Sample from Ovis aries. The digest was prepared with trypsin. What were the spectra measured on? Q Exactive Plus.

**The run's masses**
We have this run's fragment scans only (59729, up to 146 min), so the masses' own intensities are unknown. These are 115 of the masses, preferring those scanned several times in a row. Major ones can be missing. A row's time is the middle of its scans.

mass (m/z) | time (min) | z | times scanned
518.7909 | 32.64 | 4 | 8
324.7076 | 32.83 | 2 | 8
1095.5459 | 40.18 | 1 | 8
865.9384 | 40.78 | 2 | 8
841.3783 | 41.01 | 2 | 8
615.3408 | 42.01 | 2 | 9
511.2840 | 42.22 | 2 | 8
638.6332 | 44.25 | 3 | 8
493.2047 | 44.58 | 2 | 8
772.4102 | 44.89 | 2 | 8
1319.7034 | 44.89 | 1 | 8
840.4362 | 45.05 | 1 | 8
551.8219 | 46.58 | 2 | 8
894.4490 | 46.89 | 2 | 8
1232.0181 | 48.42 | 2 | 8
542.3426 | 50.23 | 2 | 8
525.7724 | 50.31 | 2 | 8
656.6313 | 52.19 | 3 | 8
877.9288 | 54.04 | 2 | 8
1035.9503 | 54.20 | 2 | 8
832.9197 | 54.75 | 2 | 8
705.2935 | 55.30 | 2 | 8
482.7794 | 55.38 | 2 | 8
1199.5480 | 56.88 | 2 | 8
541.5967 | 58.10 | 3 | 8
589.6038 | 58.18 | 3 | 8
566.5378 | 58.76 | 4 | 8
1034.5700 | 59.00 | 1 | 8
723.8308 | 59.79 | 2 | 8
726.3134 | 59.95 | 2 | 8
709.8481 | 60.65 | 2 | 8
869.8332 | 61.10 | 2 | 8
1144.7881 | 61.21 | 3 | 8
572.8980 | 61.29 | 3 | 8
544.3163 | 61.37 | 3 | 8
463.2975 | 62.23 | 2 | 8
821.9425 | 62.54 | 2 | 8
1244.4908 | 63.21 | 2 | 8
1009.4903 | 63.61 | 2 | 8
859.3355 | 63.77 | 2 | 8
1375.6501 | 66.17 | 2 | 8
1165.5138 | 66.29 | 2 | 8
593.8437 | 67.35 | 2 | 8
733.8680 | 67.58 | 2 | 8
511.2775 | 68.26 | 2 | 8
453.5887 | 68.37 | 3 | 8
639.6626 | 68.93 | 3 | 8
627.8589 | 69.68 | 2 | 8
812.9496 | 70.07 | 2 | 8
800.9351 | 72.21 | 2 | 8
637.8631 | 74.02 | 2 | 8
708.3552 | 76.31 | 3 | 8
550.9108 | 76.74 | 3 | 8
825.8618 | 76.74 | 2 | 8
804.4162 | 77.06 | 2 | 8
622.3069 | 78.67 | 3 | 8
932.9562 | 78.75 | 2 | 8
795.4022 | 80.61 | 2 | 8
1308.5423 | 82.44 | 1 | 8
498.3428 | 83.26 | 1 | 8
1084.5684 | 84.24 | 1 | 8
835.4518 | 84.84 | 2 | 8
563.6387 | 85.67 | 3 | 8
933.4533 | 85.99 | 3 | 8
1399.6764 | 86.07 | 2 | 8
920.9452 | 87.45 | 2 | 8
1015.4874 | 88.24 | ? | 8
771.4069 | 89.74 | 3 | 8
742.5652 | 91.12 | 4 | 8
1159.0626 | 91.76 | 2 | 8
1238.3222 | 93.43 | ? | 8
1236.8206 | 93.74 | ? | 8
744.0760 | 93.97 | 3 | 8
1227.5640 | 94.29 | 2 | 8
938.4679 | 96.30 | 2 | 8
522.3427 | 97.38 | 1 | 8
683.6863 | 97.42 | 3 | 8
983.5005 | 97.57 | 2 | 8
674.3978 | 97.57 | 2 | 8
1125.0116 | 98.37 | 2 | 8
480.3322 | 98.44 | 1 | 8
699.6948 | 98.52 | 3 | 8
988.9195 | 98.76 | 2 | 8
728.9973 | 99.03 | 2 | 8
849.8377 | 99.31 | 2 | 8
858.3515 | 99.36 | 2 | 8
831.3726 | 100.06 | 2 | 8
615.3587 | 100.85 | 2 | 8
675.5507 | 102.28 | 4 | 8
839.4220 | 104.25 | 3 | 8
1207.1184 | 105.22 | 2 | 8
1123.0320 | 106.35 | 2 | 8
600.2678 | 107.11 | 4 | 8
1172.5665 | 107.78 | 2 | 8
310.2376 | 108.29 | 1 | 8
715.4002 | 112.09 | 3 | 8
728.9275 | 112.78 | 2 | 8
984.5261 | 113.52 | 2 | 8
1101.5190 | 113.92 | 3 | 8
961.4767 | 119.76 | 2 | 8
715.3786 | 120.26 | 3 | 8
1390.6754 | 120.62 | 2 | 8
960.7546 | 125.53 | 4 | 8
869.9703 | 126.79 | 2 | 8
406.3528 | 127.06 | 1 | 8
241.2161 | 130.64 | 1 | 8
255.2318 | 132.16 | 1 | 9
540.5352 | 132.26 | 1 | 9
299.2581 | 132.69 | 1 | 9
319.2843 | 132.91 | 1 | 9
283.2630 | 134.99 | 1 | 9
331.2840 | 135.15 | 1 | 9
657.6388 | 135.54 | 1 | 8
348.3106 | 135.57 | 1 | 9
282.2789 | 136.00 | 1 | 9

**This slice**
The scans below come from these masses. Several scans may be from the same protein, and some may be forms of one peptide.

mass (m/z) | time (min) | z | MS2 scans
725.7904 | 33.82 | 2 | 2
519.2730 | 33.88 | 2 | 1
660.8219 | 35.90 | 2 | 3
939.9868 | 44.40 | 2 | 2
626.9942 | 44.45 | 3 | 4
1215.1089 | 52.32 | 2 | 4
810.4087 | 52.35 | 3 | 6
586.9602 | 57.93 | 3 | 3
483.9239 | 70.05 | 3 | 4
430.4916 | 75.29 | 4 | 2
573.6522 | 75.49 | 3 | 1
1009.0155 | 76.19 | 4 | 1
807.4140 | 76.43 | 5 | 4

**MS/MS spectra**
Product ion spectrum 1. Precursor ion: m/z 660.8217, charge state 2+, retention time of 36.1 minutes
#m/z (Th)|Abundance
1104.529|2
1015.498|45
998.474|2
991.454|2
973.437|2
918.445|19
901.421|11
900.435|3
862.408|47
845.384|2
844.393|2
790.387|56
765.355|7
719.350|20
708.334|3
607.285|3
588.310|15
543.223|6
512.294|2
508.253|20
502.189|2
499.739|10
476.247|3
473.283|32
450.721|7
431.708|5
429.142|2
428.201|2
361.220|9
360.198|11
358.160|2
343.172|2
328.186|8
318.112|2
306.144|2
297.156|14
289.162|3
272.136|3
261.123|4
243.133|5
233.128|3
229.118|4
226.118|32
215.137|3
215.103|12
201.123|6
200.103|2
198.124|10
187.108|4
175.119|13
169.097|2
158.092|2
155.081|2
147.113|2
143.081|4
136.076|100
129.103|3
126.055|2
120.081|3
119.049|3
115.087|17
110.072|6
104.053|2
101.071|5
Annotated peaks: 175.119 (y(1) +R) | 289.162 (y(2) +N) | 360.198 (y(3) +A) | 473.283 (y(4) +I) | 588.310 (y(5) +D) | 719.350 (y(6) +M) | 790.387 (y(7) +A) | 918.445 (y(8) +Q) | 1015.498 (y(9) +P) | 508.253 (y(9)^2) | 143.081 (b(2) +AA) | 306.144 (b(3) +Y) | 158.092 (y(1)-NH3) | 272.136 (y(2)-NH3) | 343.172 (y(3)-NH3) | 900.435 (y(8)-H2O) | 901.421 (y(8)-NH3) | 450.721 (y(8)-H2O^2) | 998.474 (y(9)-NH3) | 499.739 (y(9)-NH3^2) | 115.087 (a(2)) | 198.124 (int(PQ-CO)) | 200.103 (int(QA)) | 201.123 (int(DI-CO)) | 226.118 (int(PQ)) | 229.118 (int(DI)) | 233.128 (int(YP-CO)) | 261.123 (int(YP)) | 297.156 (int(PQA)) | 318.112 (int(AMD)) | 543.223 (int(PQAMD)) | 101.071 (imm Q) | 104.053 (imm M) | 136.076 (imm Y)
Shortlist:
- AAYPQAMDIANR | 99%

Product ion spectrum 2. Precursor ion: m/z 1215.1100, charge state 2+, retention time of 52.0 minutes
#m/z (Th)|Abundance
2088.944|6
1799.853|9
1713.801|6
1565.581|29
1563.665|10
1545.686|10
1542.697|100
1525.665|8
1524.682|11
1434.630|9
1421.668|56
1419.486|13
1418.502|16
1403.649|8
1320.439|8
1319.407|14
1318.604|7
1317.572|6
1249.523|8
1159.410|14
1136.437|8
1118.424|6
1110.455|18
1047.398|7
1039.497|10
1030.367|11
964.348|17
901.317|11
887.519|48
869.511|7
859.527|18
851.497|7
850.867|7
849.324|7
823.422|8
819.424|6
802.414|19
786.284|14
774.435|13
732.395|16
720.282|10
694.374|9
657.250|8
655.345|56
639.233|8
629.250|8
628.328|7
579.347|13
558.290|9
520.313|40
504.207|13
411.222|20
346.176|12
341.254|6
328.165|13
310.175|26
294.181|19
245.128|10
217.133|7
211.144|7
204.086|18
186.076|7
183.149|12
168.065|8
Annotated peaks: 294.181 (y(2) +FK) | 579.347 (y(5) +TAI) | 694.374 (y(6) +D) | 823.422 (y(7) +E) | 1039.497 (y(9) +TD) | 1317.572 (y(11) +YD) | 1542.697 (y(13) +PQ) | 1799.853 (y(16) +SGI) | 2088.944 (y(19) +STT) | 341.254 (b(3) +KIV) | 774.435 (b(8)) | 887.519 (b(9) +I) | 1524.682 (y(13)-H2O) | 1525.665 (y(13)-NH3) | 869.511 (b(9)-H2O) | 859.527 (a(9)) | 504.207 (int(PQYD)) | 720.282 (int(PQYDTD))
Shortlist:
- KIVSTTSGIPQYDTDEDTAIFK | 90%

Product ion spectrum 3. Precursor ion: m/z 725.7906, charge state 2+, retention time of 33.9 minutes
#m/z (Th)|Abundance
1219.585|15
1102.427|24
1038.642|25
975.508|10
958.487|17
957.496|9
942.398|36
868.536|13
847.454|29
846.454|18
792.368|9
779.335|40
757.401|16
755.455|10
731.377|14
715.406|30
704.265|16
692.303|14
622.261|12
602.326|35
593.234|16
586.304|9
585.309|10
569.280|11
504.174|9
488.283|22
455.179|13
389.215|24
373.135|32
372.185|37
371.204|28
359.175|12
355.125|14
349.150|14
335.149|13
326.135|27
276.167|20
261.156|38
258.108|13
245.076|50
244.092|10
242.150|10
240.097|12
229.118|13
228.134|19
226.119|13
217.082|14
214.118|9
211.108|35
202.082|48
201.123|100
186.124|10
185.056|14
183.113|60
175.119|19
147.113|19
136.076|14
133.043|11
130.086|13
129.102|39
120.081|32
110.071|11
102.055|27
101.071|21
Annotated peaks: 175.119 (y(1) +R) | 335.149 (y(2) +C(+57.02)) | 593.234 (y(4) +EE) | 692.303 (y(5) +V) | 779.335 (y(6) +S) | 942.398 (y(7) +Y) | 1102.427 (y(8) +C(+57.02)) | 202.082 (b(2) +SN) | 349.150 (b(3) +F) | 185.056 (b(2)-NH3) | 102.055 (imm E) | 120.081 (imm F) | 133.043 (imm C(cam)) | 136.076 (imm Y)
Shortlist:
- SNFC(+57.02)YSVEEC(+57.02)R | 99%

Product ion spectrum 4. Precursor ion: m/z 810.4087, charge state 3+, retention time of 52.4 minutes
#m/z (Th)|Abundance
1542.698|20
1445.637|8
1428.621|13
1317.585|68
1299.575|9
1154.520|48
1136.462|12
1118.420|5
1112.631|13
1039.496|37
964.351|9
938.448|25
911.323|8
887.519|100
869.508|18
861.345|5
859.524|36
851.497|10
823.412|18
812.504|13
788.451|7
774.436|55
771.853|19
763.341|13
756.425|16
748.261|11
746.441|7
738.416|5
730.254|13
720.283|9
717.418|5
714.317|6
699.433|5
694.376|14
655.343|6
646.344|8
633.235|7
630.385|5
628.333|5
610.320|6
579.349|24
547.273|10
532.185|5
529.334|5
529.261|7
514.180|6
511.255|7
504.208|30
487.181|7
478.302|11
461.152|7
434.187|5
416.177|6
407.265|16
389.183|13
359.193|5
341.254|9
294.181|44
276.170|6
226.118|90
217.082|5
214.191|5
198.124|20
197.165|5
The same neutral mass as scan 2, in a different charge state and at about the same time. Recurring here: scan 2's b(9), y(2), y(5), y(6), y(7), y(9), y(11) and y(13).
Annotated peaks: 294.181 (y(2) +FK) | 407.265 (y(3) +I) | 478.302 (y(4) +A) | 579.349 (y(5) +T) | 694.376 (y(6) +D) | 823.412 (y(7) +E) | 938.448 (y(8) +D) | 1039.496 (y(9) +T) | 1154.520 (y(10) +D) | 1317.585 (y(11) +Y) | 1445.637 (y(12) +Q) | 1542.698 (y(13) +P) | 771.853 (y(13)^2) | 341.254 (b(3) +KIV) | 529.334 (b(5) +ST) | 630.385 (b(6) +T) | 717.418 (b(7) +S) | 774.436 (b(8) +G) | 887.519 (b(9) +I) | 1112.631 (b(11) +PQ) | 276.170 (y(2)-H2O) | 1299.575 (y(11)-H2O) | 1428.621 (y(12)-NH3) | 714.317 (y(12)-H2O^2) | 763.341 (y(13)-NH3^2) | 756.425 (b(8)-H2O) | 869.508 (b(9)-H2O) | 214.191 (a(2)) | 746.441 (a(8)) | 859.524 (a(9)) | 198.124 (int(PQ-CO)) | 217.082 (int(DT)) | 226.118 (int(PQ)) | 359.193 (int(TSGI)) | 389.183 (int(PQY)) | 461.152 (int(DTDE)) | 504.208 (int(PQYD)) | 720.283 (int(PQYDTD))
Shortlist:
- KIVSTTSGIPQYDTDEDTAIFK | 99%

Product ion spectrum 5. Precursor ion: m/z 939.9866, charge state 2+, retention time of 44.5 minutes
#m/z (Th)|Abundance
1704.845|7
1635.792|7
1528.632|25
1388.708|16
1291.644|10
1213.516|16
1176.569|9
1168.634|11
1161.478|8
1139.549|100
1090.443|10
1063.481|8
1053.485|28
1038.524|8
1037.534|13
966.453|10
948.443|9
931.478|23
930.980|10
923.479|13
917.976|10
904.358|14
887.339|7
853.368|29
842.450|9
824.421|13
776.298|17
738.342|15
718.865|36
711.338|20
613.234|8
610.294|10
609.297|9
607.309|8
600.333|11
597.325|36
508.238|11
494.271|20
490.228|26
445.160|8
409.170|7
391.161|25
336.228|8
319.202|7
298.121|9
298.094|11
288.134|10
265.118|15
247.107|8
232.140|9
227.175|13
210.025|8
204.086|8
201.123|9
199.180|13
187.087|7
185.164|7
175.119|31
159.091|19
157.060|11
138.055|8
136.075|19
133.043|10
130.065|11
Annotated peaks: 175.119 (y(1) +R) | 610.294 (y(5)) | 711.338 (y(6) +T) | 824.421 (y(7) +L) | 923.479 (y(8) +V) | 1037.534 (y(9) +N) | 597.325 (y(10)^2 +R) | 718.865 (y(12)^2 +QD) | 227.175 (b(2) +LL) | 842.450 (b(7)) | 1168.634 (b(10) +NVL) | 1704.845 (b(15)) | 1291.644 (y(11)-NH3) | 1635.792 (y(14)-NH3) | 1038.524 (b(9)-NH3) | 199.180 (a(2)) | 930.980 (precursor-H2O^2) | 931.478 (precursor-NH3^2)
Shortlist:
- LLTDQDRNVLTSNFSR | 99%

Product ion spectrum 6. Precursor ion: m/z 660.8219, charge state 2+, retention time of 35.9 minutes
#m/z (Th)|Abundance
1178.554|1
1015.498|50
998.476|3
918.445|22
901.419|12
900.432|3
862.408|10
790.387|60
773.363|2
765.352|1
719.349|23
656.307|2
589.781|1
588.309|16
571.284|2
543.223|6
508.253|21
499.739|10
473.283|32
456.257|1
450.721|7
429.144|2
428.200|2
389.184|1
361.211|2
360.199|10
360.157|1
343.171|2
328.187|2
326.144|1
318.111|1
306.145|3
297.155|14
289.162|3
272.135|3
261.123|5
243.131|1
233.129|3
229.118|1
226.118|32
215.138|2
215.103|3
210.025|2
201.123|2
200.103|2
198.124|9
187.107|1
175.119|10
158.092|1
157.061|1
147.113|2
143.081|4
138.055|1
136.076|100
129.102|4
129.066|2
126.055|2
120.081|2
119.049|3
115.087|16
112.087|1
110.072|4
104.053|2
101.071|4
Same precursor as scan 1 and at about the same time. Recurring here: scan 1's y(3), y(4), y(5), y(6), y(7), y(8), y(9) and y(9)^2.
Annotated peaks: 175.119 (y(1) +R) | 289.162 (y(2) +N) | 360.199 (y(3) +A) | 473.283 (y(4) +I) | 588.309 (y(5) +D) | 719.349 (y(6) +M) | 790.387 (y(7) +A) | 918.445 (y(8) +Q) | 1015.498 (y(9) +P) | 508.253 (y(9)^2) | 1178.554 (y(10) +Y) | 589.781 (y(10)^2) | 143.081 (b(2) +AA) | 306.145 (b(3) +Y) | 158.092 (y(1)-NH3) | 272.135 (y(2)-NH3) | 343.171 (y(3)-NH3) | 456.257 (y(4)-NH3) | 571.284 (y(5)-NH3) | 773.363 (y(7)-NH3) | 900.432 (y(8)-H2O) | 901.419 (y(8)-NH3) | 450.721 (y(8)-H2O^2) | 998.476 (y(9)-NH3) | 499.739 (y(9)-NH3^2) | 115.087 (a(2)) | 198.124 (int(PQ-CO)) | 200.103 (int(QA)) | 201.123 (int(DI-CO)) | 226.118 (int(PQ)) | 229.118 (int(DI)) | 233.129 (int(YP-CO)) | 261.123 (int(YP)) | 297.155 (int(PQA)) | 318.111 (int(AMD)) | 360.157 (int(MDI)) | 389.184 (int(YPQ)) | 543.223 (int(PQAMD)) | 656.307 (int(PQAMDI)) | 101.071 (imm Q) | 104.053 (imm M) | 112.087 (imm R-NH3) | 136.076 (imm Y)
Shortlist:
- AAYPQAMDIANR | 99%

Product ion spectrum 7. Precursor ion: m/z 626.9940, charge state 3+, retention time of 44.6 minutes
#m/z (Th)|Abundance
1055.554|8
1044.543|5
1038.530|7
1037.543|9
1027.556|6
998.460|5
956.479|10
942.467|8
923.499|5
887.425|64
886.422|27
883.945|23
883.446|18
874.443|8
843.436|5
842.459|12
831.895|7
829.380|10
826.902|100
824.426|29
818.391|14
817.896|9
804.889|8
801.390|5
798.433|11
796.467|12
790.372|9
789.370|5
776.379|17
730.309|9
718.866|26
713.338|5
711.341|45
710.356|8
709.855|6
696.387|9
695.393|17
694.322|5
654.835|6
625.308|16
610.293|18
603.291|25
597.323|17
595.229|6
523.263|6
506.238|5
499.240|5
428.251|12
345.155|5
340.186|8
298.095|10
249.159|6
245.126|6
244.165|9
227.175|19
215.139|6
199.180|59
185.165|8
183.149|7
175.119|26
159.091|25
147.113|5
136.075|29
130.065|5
Same neutral mass as scan 5, in a different charge state and at about the same time. Shared peaks include that scan's y(1), y(5), y(6), y(7), y(8), y(9), y(10)^2 and y(12)^2.
Annotated peaks: 175.119 (y(1) +R) | 523.263 (y(4) +NFS) | 610.293 (y(5) +S) | 711.341 (y(6) +T) | 824.426 (y(7) +L) | 923.499 (y(8) +V) | 1037.543 (y(9) +N) | 597.323 (y(10)^2 +R) | 654.835 (y(11)^2 +D) | 718.866 (y(12)^2 +Q) | 776.379 (y(13)^2 +D) | 826.902 (y(14)^2 +T) | 883.446 (y(15)^2 +L) | 227.175 (b(2) +LL) | 956.479 (b(8)) | 1055.554 (b(9) +V) | 245.126 (y(2)-NH3) | 506.238 (y(4)-NH3) | 694.322 (y(6)-NH3) | 709.855 (y(12)-H2O^2) | 710.356 (y(12)-NH3^2) | 817.896 (y(14)-H2O^2) | 818.391 (y(14)-NH3^2) | 874.443 (y(15)-H2O^2) | 1038.530 (b(9)-NH3) | 199.180 (a(2)) | 1027.556 (a(9)) | 215.139 (int(LT)) | 428.251 (int(NVLT)) | 883.945 (y(15)^2 iso1)
Shortlist:
- LLTDQDRNVLTSNFSR | 99%

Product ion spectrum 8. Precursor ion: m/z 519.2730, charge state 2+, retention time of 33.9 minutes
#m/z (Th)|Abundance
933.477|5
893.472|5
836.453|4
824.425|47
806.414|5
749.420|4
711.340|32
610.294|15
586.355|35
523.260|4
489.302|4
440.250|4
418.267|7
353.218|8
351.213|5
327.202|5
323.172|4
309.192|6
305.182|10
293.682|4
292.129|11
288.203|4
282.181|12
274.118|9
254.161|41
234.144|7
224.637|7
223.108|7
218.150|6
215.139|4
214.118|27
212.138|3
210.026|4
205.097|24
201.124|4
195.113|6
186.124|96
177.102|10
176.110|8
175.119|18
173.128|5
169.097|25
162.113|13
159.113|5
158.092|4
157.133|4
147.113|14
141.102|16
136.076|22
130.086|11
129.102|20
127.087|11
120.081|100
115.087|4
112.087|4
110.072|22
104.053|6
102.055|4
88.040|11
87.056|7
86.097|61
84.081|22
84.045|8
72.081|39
Against scan 5, this peptide measures about 841.43 Da lighter. The peaks in common include scan 5's y(1), y(5), y(6) and y(7). Shifted by that mass: scan 5's b(10) to 327.202 (b(3) here).
Annotated peaks: 175.119 (y(1) +R) | 523.260 (y(4) +NFS) | 610.294 (y(5) +S) | 711.340 (y(6) +T) | 824.425 (y(7) +L) | 214.118 (b(2) +NV) | 327.202 (b(3) +L) | 158.092 (y(1)-NH3) | 806.414 (y(7)-H2O) | 309.192 (b(3)-H2O) | 87.056 (a(1)) | 186.124 (a(2)) | 215.139 (int(LT)) | 72.081 (imm V) | 86.097 (imm L/I) | 112.087 (imm R-NH3) | 120.081 (imm F)
Shortlist:
- NVLTSNFSR | 99%

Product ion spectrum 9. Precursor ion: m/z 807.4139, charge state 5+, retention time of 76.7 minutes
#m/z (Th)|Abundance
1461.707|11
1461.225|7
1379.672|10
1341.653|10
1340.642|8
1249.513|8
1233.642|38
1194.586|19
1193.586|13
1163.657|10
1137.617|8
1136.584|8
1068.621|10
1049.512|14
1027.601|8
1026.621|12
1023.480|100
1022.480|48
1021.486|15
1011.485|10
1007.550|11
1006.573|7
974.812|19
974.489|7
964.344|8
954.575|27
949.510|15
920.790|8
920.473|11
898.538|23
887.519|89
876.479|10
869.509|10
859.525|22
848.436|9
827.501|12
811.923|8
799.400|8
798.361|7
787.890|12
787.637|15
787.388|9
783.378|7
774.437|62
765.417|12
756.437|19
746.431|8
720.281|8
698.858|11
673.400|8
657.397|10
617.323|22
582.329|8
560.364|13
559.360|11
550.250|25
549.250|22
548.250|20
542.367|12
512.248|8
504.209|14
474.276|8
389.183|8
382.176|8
Annotated peaks: 542.367 (y(5)) | 657.397 (y(6) +D) | 827.501 (y(8) +AV) | 898.538 (y(9) +A) | 1163.657 (y(11) +HQ) | 582.329 (y(11)^2) | 811.923 (y(15)^2) | 949.510 (y(17)^2 +FK) | 1379.672 (y(25)^2) | 1461.225 (y(26)^2 +Y) | 974.489 (y(26)^3) | 1049.512 (y(28)^3 +PQ) | 774.437 (b(8)) | 887.519 (b(9) +I) | 756.437 (b(8)-H2O) | 869.509 (b(9)-H2O) | 859.525 (a(9)) | 389.183 (int(PQY)) | 504.209 (int(PQYD)) | 720.281 (int(PQYDTD))
Shortlist:
- KIVSTTSGIPQYDTDEDTAIFKMWAAHQAAVDVAKPK | 90%
Probable second peptide in the scan: AFYPEEISSMVLTK (2+), giving 382.176 (b(3)) | 765.417 (y(7)) | 1007.550 (y(9)) | 1136.584 (y(10)) | 1233.642 (y(11))

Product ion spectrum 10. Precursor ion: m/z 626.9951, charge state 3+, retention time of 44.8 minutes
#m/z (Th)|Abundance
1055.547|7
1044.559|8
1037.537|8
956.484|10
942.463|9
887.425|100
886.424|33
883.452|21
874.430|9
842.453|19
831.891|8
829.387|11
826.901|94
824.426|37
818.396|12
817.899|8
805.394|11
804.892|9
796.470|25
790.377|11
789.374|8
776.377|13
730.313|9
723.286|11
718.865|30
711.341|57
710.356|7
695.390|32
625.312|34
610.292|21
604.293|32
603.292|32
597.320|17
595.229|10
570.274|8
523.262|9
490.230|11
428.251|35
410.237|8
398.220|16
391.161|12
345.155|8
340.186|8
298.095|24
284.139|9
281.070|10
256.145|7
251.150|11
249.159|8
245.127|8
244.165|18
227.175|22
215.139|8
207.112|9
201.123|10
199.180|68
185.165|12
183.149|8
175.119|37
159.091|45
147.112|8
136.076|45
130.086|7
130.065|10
Same precursor as scan 7 and at about the same time. Shared peaks include scan 7's y(6), y(7), y(9), y(10)^2, y(12)^2, y(13)^2, y(14)^2 and y(15)^2.
Annotated peaks: 175.119 (y(1) +R) | 523.262 (y(4) +NFS) | 610.292 (y(5) +S) | 711.341 (y(6) +T) | 824.426 (y(7) +L) | 1037.537 (y(9) +NV) | 597.320 (y(10)^2 +R) | 718.865 (y(12)^2 +QD) | 776.377 (y(13)^2 +D) | 826.901 (y(14)^2 +T) | 883.452 (y(15)^2 +L) | 227.175 (b(2) +LL) | 956.484 (b(8)) | 1055.547 (b(9) +V) | 245.127 (y(2)-NH3) | 710.356 (y(12)-NH3^2) | 817.899 (y(14)-H2O^2) | 818.396 (y(14)-NH3^2) | 199.180 (a(2)) | 215.139 (int(LT)) | 428.251 (int(NVLT))
Shortlist:
- LLTDQDRNVLTSNFSR | 99%

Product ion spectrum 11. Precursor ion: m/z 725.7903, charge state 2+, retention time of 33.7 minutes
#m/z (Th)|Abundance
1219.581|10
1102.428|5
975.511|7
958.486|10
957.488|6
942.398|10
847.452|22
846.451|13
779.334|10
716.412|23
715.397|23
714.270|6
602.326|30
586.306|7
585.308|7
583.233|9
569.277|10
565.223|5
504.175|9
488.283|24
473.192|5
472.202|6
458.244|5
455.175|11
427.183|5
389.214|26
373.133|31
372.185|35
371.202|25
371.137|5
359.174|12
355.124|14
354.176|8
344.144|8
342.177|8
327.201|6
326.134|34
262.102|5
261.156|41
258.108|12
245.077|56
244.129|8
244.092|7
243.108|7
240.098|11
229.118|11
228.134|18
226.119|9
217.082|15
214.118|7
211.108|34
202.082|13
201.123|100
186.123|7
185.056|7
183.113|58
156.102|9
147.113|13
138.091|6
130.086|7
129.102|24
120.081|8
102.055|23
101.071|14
Same precursor as scan 3 and at about the same time. The peaks in common include that scan's b(2), y(6), y(7) and y(8).
Annotated peaks: 779.334 (y(6)) | 942.398 (y(7) +Y) | 1102.428 (y(8) +C(+57.02)) | 202.082 (b(2) +SN) | 185.056 (b(2)-NH3) | 102.055 (imm E) | 120.081 (imm F)
Shortlist:
- SNFC(+57.02)YSVEEC(+57.02)R | 90%

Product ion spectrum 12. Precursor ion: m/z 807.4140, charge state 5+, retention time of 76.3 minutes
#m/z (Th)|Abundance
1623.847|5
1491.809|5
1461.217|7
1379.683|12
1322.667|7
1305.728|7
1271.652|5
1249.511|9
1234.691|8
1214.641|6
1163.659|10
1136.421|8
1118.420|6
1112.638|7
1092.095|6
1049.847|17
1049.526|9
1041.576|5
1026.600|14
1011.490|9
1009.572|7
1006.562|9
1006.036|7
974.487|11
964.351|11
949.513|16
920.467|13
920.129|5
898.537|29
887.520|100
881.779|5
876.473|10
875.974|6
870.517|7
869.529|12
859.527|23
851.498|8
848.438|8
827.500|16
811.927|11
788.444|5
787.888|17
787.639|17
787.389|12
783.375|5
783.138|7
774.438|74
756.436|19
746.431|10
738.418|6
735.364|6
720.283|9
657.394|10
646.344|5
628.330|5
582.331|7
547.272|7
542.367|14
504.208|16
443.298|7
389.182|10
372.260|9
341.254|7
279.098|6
The same precursor as scan 9 and at about the same time. Shared peaks include that scan's y(11), y(11)^2, y(15)^2, y(17)^2, y(25)^2, y(26)^2, y(26)^3 and y(28)^3.
Annotated peaks: 372.260 (y(3) +KPK) | 443.298 (y(4) +A) | 542.367 (y(5) +V) | 657.394 (y(6) +D) | 827.500 (y(8) +AV) | 898.537 (y(9) +A) | 1026.600 (y(10) +Q) | 1163.659 (y(11) +H) | 582.331 (y(11)^2) | 1234.691 (y(12) +A) | 1305.728 (y(13) +A) | 1491.809 (y(14) +W) | 811.927 (y(15)^2 +M) | 875.974 (y(16)^2 +K) | 949.513 (y(17)^2 +F) | 1041.576 (y(19)^2 +AI) | 1092.095 (y(20)^2 +T) | 1271.652 (y(23)^2 +DED) | 881.779 (y(24)^3 +T) | 1379.683 (y(25)^2 +D) | 920.129 (y(25)^3) | 1461.217 (y(26)^2 +Y) | 974.487 (y(26)^3) | 1049.526 (y(28)^3 +PQ) | 341.254 (b(3) +KIV) | 774.438 (b(8)) | 887.520 (b(9) +I) | 1112.638 (b(11) +PQ) | 1009.572 (y(10)-NH3) | 756.436 (b(8)-H2O) | 859.527 (a(9)) | 279.098 (int(YD)) | 389.182 (int(PQY)) | 504.208 (int(PQYD)) | 720.283 (int(PQYDTD)) | 876.473 (y(16)^2 iso1) | 920.467 (y(25)^3 iso1)
Shortlist:
- KIVSTTSGIPQYDTDEDTAIFKMWAAHQAAVDVAKPK | 99%

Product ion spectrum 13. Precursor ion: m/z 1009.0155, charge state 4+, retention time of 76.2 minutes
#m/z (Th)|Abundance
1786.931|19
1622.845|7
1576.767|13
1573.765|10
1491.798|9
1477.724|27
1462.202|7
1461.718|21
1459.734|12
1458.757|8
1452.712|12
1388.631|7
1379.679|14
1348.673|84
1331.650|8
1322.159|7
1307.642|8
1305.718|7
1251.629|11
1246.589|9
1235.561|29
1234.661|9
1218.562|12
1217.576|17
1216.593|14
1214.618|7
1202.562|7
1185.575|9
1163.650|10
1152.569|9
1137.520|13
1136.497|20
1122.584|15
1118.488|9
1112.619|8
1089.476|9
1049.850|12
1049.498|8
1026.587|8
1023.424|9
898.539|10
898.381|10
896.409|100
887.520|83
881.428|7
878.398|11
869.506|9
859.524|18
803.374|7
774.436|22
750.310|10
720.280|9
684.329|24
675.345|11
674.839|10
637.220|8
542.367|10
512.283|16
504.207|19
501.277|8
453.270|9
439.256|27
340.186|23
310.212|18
Same neutral mass as scan 9, at another charge. Shared peaks include that scan's b(8), b(9), y(5), y(9), y(11), y(25)^2 and y(28)^3.
Annotated peaks: 542.367 (y(5)) | 898.539 (y(9)) | 1026.587 (y(10) +Q) | 1163.650 (y(11) +H) | 1305.718 (y(13) +AA) | 1622.845 (y(15) +MW) | 1322.159 (y(24)^2) | 1379.679 (y(25)^2 +D) | 1573.765 (y(28)^2 +PQY) | 1049.498 (y(28)^3) | 774.436 (b(8)) | 887.520 (b(9) +I) | 1112.619 (b(11) +PQ) | 1491.798 (b(14) +YDT) | 1452.712 (y(26)-NH3^2) | 869.506 (b(9)-H2O) | 859.524 (a(9)) | 504.207 (int(PQYD)) | 720.280 (int(PQYDTD))
Shortlist:
- KIVSTTSGIPQYDTDEDTAIFKMWAAHQAAVDVAKPK | 90%

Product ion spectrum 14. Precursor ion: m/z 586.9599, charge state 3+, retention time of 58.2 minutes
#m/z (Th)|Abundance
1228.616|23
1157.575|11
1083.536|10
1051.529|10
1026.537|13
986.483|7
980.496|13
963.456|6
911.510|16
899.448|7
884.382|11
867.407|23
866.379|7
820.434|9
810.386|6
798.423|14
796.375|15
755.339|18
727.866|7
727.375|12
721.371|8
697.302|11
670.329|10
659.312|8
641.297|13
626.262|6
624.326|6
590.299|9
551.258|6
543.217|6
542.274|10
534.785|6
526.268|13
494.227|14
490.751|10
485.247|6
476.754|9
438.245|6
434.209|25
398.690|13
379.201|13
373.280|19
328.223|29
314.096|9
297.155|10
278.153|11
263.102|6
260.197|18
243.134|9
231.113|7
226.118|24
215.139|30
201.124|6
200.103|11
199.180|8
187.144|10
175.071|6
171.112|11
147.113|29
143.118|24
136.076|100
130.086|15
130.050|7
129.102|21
Compared with scan 6, this peptide measures about 438.23 Da heavier. Shifted by that mass: that scan's y(3) to 798.423 (y(6) here), y(4) to 911.510 (y(7) here), y(5) to 1026.537 (y(8) here), y(6) to 1157.575 (y(9) here), y(7) to 1228.616 (y(10) here).
Annotated peaks: 147.113 (y(1) +K) | 798.423 (y(6)) | 911.510 (y(7) +I) | 1026.537 (y(8) +D) | 1157.575 (y(9) +M) | 1228.616 (y(10) +A) | 485.247 (y(12)^3 +PQ) | 129.102 (y(1)-H2O) | 130.086 (y(1)-NH3) | 670.329 (y(11)-NH3^2) | 278.153 (a(3)) | 297.155 (int(PQA)) | 136.076 (imm Y)
Shortlist:
- AAYPQAMDIANRFYK | 99%
Probable second peptide in the scan: AVTSHYHAIAQEFENFDTMK (4+), giving 171.112 (b(2)) | 379.201 (y(3)) | 494.227 (y(4)) | 641.297 (y(5)) | 659.312 (b(6)) | 755.339 (y(6)) | 796.375 (b(7)) | 867.407 (b(8)) | 884.382 (y(7)) | 980.496 (b(9)) | 1051.529 (b(10))

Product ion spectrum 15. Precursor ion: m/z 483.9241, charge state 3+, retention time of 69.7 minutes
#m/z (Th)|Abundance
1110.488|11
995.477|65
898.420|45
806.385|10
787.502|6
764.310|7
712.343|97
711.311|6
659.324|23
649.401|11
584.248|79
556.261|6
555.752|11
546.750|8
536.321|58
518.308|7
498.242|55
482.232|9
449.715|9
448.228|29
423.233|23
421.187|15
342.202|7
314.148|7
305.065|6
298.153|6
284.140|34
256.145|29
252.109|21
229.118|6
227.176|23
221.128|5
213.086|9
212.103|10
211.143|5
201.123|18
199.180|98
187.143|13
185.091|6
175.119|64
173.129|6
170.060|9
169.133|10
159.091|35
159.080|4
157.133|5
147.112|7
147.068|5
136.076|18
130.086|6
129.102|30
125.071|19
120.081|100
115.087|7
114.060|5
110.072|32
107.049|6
Annotated peaks: 175.119 (y(1) +R) | 421.187 (y(3) +MD) | 584.248 (y(4) +Y) | 712.343 (y(5) +K) | 898.420 (y(6) +W) | 449.715 (y(6)^2) | 995.477 (y(7) +P) | 498.242 (y(7)^2) | 555.752 (y(8)^2 +D) | 227.176 (b(2) +II) | 546.750 (y(8)-H2O^2) | 199.180 (a(2)) | 185.091 (int(DP-CO)) | 201.123 (int(ID-CO)) | 213.086 (int(DP)) | 229.118 (int(ID)) | 256.145 (int(PW-CO)) | 284.140 (int(PW)) | 342.202 (int(IID)) | 136.076 (imm Y) | 159.091 (imm W)
Shortlist:
- IIIDPWKYMDR | 99%

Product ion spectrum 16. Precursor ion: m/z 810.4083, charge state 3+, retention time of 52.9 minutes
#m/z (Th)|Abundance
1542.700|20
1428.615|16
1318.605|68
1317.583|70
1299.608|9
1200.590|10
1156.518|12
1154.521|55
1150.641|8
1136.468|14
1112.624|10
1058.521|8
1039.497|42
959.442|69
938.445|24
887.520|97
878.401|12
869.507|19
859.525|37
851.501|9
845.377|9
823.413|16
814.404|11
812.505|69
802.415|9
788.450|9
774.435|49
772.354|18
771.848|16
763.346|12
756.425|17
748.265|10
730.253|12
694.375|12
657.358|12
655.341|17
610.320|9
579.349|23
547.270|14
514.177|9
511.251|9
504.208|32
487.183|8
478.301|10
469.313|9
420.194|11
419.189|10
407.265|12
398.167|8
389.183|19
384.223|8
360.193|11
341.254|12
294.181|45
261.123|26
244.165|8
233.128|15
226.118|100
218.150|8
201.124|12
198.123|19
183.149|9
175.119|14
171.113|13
Same precursor as scan 4 and at about the same time. Shared peaks include scan 4's y(6), y(7), y(8), y(9), y(10), y(11), y(13) and y(13)^2.
Annotated peaks: 294.181 (y(2) +FK) | 407.265 (y(3) +I) | 478.301 (y(4) +A) | 579.349 (y(5) +T) | 694.375 (y(6) +D) | 823.413 (y(7) +E) | 938.445 (y(8) +D) | 1039.497 (y(9) +T) | 1154.521 (y(10) +D) | 1317.583 (y(11) +Y) | 1542.700 (y(13) +PQ) | 771.848 (y(13)^2) | 341.254 (b(3) +KIV) | 774.435 (b(8)) | 887.520 (b(9) +I) | 1112.624 (b(11) +PQ) | 1428.615 (y(12)-NH3) | 756.425 (b(8)-H2O) | 869.507 (b(9)-H2O) | 859.525 (a(9)) | 171.113 (int(GI)) | 198.123 (int(PQ-CO)) | 226.118 (int(PQ)) | 389.183 (int(PQY)) | 504.208 (int(PQYD)) | 772.354 (y(13)^2 iso1)
Shortlist:
- KIVSTTSGIPQYDTDEDTAIFK | 99%

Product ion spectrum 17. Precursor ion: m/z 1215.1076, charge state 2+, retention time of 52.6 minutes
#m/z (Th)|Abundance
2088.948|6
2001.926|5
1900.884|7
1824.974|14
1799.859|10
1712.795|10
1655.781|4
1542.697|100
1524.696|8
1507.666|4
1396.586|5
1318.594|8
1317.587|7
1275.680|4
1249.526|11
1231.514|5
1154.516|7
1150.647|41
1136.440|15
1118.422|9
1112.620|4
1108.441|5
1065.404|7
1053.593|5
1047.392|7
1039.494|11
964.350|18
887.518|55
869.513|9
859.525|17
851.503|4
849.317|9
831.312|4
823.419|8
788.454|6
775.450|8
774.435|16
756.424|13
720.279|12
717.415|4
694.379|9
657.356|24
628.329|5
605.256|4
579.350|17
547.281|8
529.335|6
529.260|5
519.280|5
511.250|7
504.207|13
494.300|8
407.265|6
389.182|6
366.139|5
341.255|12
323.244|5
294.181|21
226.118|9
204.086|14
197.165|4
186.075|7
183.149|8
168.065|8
The same neutral mass as scan 16, in a different charge state and at about the same time. The peaks in common include that scan's y(3), y(5), y(6), y(7), y(9), y(10), y(11) and y(13).
Annotated peaks: 294.181 (y(2) +FK) | 407.265 (y(3) +I) | 579.350 (y(5) +TA) | 694.379 (y(6) +D) | 823.419 (y(7) +E) | 1039.494 (y(9) +TD) | 1154.516 (y(10) +D) | 1317.587 (y(11) +Y) | 1542.697 (y(13) +PQ) | 1655.781 (y(14) +I) | 1712.795 (y(15) +G) | 1900.884 (y(17) +TS) | 2001.926 (y(18) +T) | 2088.948 (y(19) +S) | 341.255 (b(3) +KIV) | 529.335 (b(5) +ST) | 717.415 (b(7) +TS) | 774.435 (b(8) +G) | 887.518 (b(9) +I) | 1112.620 (b(11) +PQ) | 1524.696 (y(13)-H2O) | 323.244 (b(3)-H2O) | 756.424 (b(8)-H2O) | 869.513 (b(9)-H2O) | 859.525 (a(9)) | 226.118 (int(PQ)) | 389.182 (int(PQY)) | 504.207 (int(PQYD)) | 605.256 (int(PQYDT)) | 720.279 (int(PQYDTD)) | 1318.594 (y(11) iso1)
Shortlist:
- KIVSTTSGIPQYDTDEDTAIFK | 99%

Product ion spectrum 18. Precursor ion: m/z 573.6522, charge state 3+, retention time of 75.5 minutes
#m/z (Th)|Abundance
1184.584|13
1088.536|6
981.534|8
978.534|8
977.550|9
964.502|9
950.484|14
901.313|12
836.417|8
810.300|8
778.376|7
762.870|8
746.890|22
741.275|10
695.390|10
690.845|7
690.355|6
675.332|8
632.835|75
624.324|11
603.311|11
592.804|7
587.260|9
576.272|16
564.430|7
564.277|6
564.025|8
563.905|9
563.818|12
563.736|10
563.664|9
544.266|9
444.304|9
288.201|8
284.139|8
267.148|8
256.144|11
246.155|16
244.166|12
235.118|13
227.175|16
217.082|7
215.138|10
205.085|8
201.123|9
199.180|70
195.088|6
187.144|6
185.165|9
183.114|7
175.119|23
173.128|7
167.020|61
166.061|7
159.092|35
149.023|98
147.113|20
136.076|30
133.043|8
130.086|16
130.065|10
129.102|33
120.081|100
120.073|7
Relative to scan 15, this peptide measures about 269.18 Da heavier. Shared peaks include that scan's b(2) and y(1). Shifted by that mass, divided by the ion's charge: that scan's y(5) to 981.534 (y(7) here), y(7)^2 to 632.835 (y(9)^2 here), y(8)^2 to 690.355 (y(10)^2 here).
Annotated peaks: 175.119 (y(1) +R) | 288.201 (y(2) +L) | 444.304 (y(3) +R) | 981.534 (y(7)) | 632.835 (y(9)^2 +PW) | 690.355 (y(10)^2 +D) | 746.890 (y(11)^2 +I) | 227.175 (b(2) +II) | 836.417 (y(6)-NH3) | 964.502 (y(7)-NH3) | 624.324 (y(9)-NH3^2) | 199.180 (a(2)) | 136.076 (imm Y) | 159.092 (imm W)
Shortlist:
- IIIDPWKYMDRLR | 99%

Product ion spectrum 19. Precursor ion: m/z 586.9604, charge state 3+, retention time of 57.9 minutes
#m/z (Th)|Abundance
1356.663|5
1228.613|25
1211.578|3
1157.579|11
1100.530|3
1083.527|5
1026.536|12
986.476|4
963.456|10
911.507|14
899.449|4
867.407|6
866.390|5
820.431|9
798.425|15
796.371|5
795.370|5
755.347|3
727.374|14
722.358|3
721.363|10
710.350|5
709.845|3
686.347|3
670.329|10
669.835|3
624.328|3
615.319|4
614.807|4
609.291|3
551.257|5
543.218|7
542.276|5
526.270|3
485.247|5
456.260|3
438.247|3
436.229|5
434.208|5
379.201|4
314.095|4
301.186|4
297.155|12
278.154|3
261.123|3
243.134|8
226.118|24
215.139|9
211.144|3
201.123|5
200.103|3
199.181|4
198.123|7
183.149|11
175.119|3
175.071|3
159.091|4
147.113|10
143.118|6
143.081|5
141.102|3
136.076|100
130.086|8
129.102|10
The same precursor as scan 14 and at about the same time. Shared peaks include that scan's y(1), y(6), y(7), y(8), y(9), y(10) and y(12)^3.
Annotated peaks: 147.113 (y(1) +K) | 798.425 (y(6)) | 911.507 (y(7) +I) | 456.260 (y(7)^2) | 1026.536 (y(8) +D) | 1157.579 (y(9) +M) | 1228.613 (y(10) +A) | 614.807 (y(10)^2) | 1356.663 (y(11) +Q) | 727.374 (y(12)^2 +P) | 485.247 (y(12)^3) | 143.081 (b(2) +AA) | 129.102 (y(1)-H2O) | 130.086 (y(1)-NH3) | 1211.578 (y(10)-NH3) | 669.835 (y(11)-H2O^2) | 670.329 (y(11)-NH3^2) | 278.154 (a(3)) | 198.123 (int(PQ-CO)) | 200.103 (int(QA)) | 226.118 (int(PQ)) | 261.123 (int(YP)) | 297.155 (int(PQA)) | 136.076 (imm Y)
Shortlist:
- AAYPQAMDIANRFYK | 99%

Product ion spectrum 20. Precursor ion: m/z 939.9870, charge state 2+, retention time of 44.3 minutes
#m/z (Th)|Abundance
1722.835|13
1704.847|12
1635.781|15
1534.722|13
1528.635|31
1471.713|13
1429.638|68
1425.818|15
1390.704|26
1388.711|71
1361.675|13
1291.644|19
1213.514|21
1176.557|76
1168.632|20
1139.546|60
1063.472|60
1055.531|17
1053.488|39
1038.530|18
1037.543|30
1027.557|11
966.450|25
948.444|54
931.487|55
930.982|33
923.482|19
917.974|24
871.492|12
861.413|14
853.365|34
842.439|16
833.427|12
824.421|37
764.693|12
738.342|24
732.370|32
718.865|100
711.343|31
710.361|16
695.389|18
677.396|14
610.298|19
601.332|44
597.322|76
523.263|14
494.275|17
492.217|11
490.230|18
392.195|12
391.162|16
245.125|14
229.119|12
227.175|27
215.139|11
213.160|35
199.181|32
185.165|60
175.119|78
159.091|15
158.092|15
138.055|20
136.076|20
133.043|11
The same neutral mass as scan 7, at another charge and at about the same time. Shared peaks include that scan's y(4), y(5), y(6), y(7), y(8), y(9), y(10)^2 and y(12)^2.
Annotated peaks: 175.119 (y(1) +R) | 523.263 (y(4) +NFS) | 610.298 (y(5) +S) | 711.343 (y(6) +T) | 824.421 (y(7) +L) | 923.482 (y(8) +V) | 1037.543 (y(9) +N) | 597.322 (y(10)^2 +R) | 718.865 (y(12)^2 +QD) | 227.175 (b(2) +LL) | 842.439 (b(7)) | 1055.531 (b(9) +NV) | 1168.632 (b(10) +L) | 1704.847 (b(15)) | 158.092 (y(1)-NH3) | 245.125 (y(2)-NH3) | 392.195 (y(3)-NH3) | 1291.644 (y(11)-NH3) | 710.361 (y(12)-NH3^2) | 1534.722 (y(13)-NH3) | 1635.781 (y(14)-NH3) | 1038.530 (b(9)-NH3) | 199.181 (a(2)) | 1027.557 (a(9)) | 930.982 (precursor-H2O^2) | 931.487 (precursor-NH3^2) | 185.165 (int(VL-CO)) | 213.160 (int(VL)) | 215.139 (int(LT))
Shortlist:
- LLTDQDRNVLTSNFSR | 99%

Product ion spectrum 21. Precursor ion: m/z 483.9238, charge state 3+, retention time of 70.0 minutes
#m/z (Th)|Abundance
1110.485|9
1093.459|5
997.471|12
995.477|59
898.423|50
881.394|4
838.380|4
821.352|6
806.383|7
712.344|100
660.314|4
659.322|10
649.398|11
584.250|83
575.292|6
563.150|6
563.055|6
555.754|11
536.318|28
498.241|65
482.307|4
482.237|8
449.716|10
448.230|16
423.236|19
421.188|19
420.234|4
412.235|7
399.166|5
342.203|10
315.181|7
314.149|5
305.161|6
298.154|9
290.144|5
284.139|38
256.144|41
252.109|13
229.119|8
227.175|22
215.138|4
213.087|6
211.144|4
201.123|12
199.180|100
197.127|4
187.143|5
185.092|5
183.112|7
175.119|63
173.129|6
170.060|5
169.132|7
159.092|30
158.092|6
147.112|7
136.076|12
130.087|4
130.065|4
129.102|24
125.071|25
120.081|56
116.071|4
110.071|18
The same precursor as scan 15 and at about the same time. Recurring here: scan 15's y(3), y(4), y(5), y(6), y(6)^2, y(7), y(7)^2 and y(8)^2.
Annotated peaks: 175.119 (y(1) +R) | 290.144 (y(2) +D) | 421.188 (y(3) +M) | 584.250 (y(4) +Y) | 712.344 (y(5) +K) | 898.423 (y(6) +W) | 449.716 (y(6)^2) | 995.477 (y(7) +P) | 498.241 (y(7)^2) | 555.754 (y(8)^2 +D) | 227.175 (b(2) +II) | 158.092 (y(1)-NH3) | 881.394 (y(6)-NH3) | 199.180 (a(2)) | 185.092 (int(DP-CO)) | 201.123 (int(ID-CO)) | 213.087 (int(DP)) | 229.119 (int(ID)) | 256.144 (int(PW-CO)) | 284.139 (int(PW)) | 315.181 (int(WK)) | 342.203 (int(IID)) | 399.166 (int(DPW)) | 412.235 (int(PWK)) | 136.076 (imm Y) | 159.092 (imm W)
Shortlist:
- IIIDPWKYMDR | 99%

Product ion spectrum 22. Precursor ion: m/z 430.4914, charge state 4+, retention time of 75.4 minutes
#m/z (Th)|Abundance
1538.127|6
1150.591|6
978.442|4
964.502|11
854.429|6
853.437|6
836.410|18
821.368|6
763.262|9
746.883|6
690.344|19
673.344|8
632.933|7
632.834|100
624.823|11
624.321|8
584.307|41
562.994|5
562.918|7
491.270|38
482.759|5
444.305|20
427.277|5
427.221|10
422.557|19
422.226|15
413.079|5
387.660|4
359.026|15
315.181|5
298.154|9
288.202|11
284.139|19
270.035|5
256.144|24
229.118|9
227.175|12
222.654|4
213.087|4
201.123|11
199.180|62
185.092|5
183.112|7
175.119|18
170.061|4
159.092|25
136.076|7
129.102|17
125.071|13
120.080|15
The same neutral mass as scan 18, in a different charge state and at about the same time. Recurring here: that scan's b(2), y(1), y(2), y(3), y(9)^2, y(10)^2 and y(11)^2.
Annotated peaks: 175.119 (y(1) +R) | 288.202 (y(2) +L) | 444.305 (y(3) +R) | 222.654 (y(3)^2) | 853.437 (y(6) +YMD) | 427.221 (y(6)^2) | 491.270 (y(7)^2 +K) | 584.307 (y(8)^2 +W) | 632.834 (y(9)^2 +P) | 422.226 (y(9)^3) | 690.344 (y(10)^2 +D) | 746.883 (y(11)^2 +I) | 227.175 (b(2) +II) | 427.277 (y(3)-NH3) | 673.344 (y(5)-NH3) | 836.410 (y(6)-NH3) | 964.502 (y(7)-NH3) | 482.759 (y(7)-NH3^2) | 1150.591 (y(8)-NH3) | 624.321 (y(9)-NH3^2) | 199.180 (a(2)) | 185.092 (int(DP-CO)) | 201.123 (int(ID-CO)) | 213.087 (int(DP)) | 229.118 (int(ID)) | 256.144 (int(PW-CO)) | 284.139 (int(PW)) | 315.181 (int(WK)) | 821.368 (int(PWKYMD)) | 136.076 (imm Y) | 159.092 (imm W) | 422.557 (y(9)^3 iso1) | 624.823 (y(9)-NH3^2 iso1)
Shortlist:
- IIIDPWKYMDRLR | 99%

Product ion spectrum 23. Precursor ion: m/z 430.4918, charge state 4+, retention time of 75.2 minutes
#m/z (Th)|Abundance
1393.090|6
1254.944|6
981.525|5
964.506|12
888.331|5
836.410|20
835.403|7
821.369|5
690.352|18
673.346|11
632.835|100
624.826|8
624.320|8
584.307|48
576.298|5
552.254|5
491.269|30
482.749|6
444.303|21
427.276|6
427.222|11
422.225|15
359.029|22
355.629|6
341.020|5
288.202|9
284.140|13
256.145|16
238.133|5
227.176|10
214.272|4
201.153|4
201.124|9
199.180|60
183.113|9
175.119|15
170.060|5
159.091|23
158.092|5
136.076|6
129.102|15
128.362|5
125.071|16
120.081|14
Same precursor as scan 22 and at about the same time. Shared peaks include scan 22's y(2), y(3), y(6)^2, y(7)^2, y(8)^2, y(9)^2, y(9)^3 and y(10)^2.
Annotated peaks: 175.119 (y(1) +R) | 288.202 (y(2) +L) | 444.303 (y(3) +R) | 427.222 (y(6)^2 +YMD) | 981.525 (y(7) +K) | 491.269 (y(7)^2) | 584.307 (y(8)^2 +W) | 632.835 (y(9)^2 +P) | 422.225 (y(9)^3) | 690.352 (y(10)^2 +D) | 227.176 (b(2) +II) | 158.092 (y(1)-NH3) | 427.276 (y(3)-NH3) | 673.346 (y(5)-NH3) | 836.410 (y(6)-NH3) | 964.506 (y(7)-NH3) | 482.749 (y(7)-NH3^2) | 624.320 (y(9)-NH3^2) | 199.180 (a(2)) | 256.145 (int(PW-CO)) | 284.140 (int(PW)) | 821.369 (int(PWKYMD)) | 136.076 (imm Y) | 159.091 (imm W) | 624.826 (y(9)-NH3^2 iso1)
Shortlist:
- IIIDPWKYMDRLR | 99%

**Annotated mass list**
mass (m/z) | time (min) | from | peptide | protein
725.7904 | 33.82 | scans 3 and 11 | SNFC(+57.02)YSVEEC(+57.02)R | Uncharacterized protein (A0AC11DZQ5)
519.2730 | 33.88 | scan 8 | NVLTSNFSR | a variant or close relative of Uncharacterized protein (A0AC11DZQ5)
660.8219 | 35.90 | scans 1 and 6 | AAYPQAMDIANR | Uncharacterized protein (A0AC11DZQ5)
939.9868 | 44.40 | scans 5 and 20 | LLTDQDRNVLTSNFSR | a variant or close relative of Uncharacterized protein (A0AC11DZQ5)
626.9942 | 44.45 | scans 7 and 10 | LLTDQDRNVLTSNFSR | a variant or close relative of Uncharacterized protein (A0AC11DZQ5)
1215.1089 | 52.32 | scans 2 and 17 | KIVSTTSGIPQYDTDEDTAIFK | Uncharacterized protein (A0AC11DZQ5)
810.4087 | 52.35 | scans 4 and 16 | KIVSTTSGIPQYDTDEDTAIFK | Uncharacterized protein (A0AC11DZQ5)
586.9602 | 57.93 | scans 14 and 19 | AAYPQAMDIANRFYK | Uncharacterized protein (A0AC11DZQ5)
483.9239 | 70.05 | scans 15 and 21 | IIIDPWKYMDR | Uncharacterized protein (A0AC11DZQ5)
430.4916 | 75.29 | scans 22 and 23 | IIIDPWKYMDRLR | Uncharacterized protein (A0AC11DZQ5)
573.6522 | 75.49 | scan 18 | IIIDPWKYMDRLR | Uncharacterized protein (A0AC11DZQ5)
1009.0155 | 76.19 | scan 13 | KIVSTTSGIPQYDTDEDTAIFKMWAAHQAAVDVAKPK | Uncharacterized protein (A0AC11DZQ5)
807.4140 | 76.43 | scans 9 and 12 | KIVSTTSGIPQYDTDEDTAIFKMWAAHQAAVDVAKPK | Uncharacterized protein (A0AC11DZQ5)

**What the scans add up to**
- Scans 1, 2, 3, 4, 5, 6, 7, 8, 9, 10, 11, 12, 13, 14, 15, 16, 17, 18, 19, 20, 21, 22 and 23: 9 peptides of Uncharacterized protein (A0AC11DZQ5) or of its close relatives.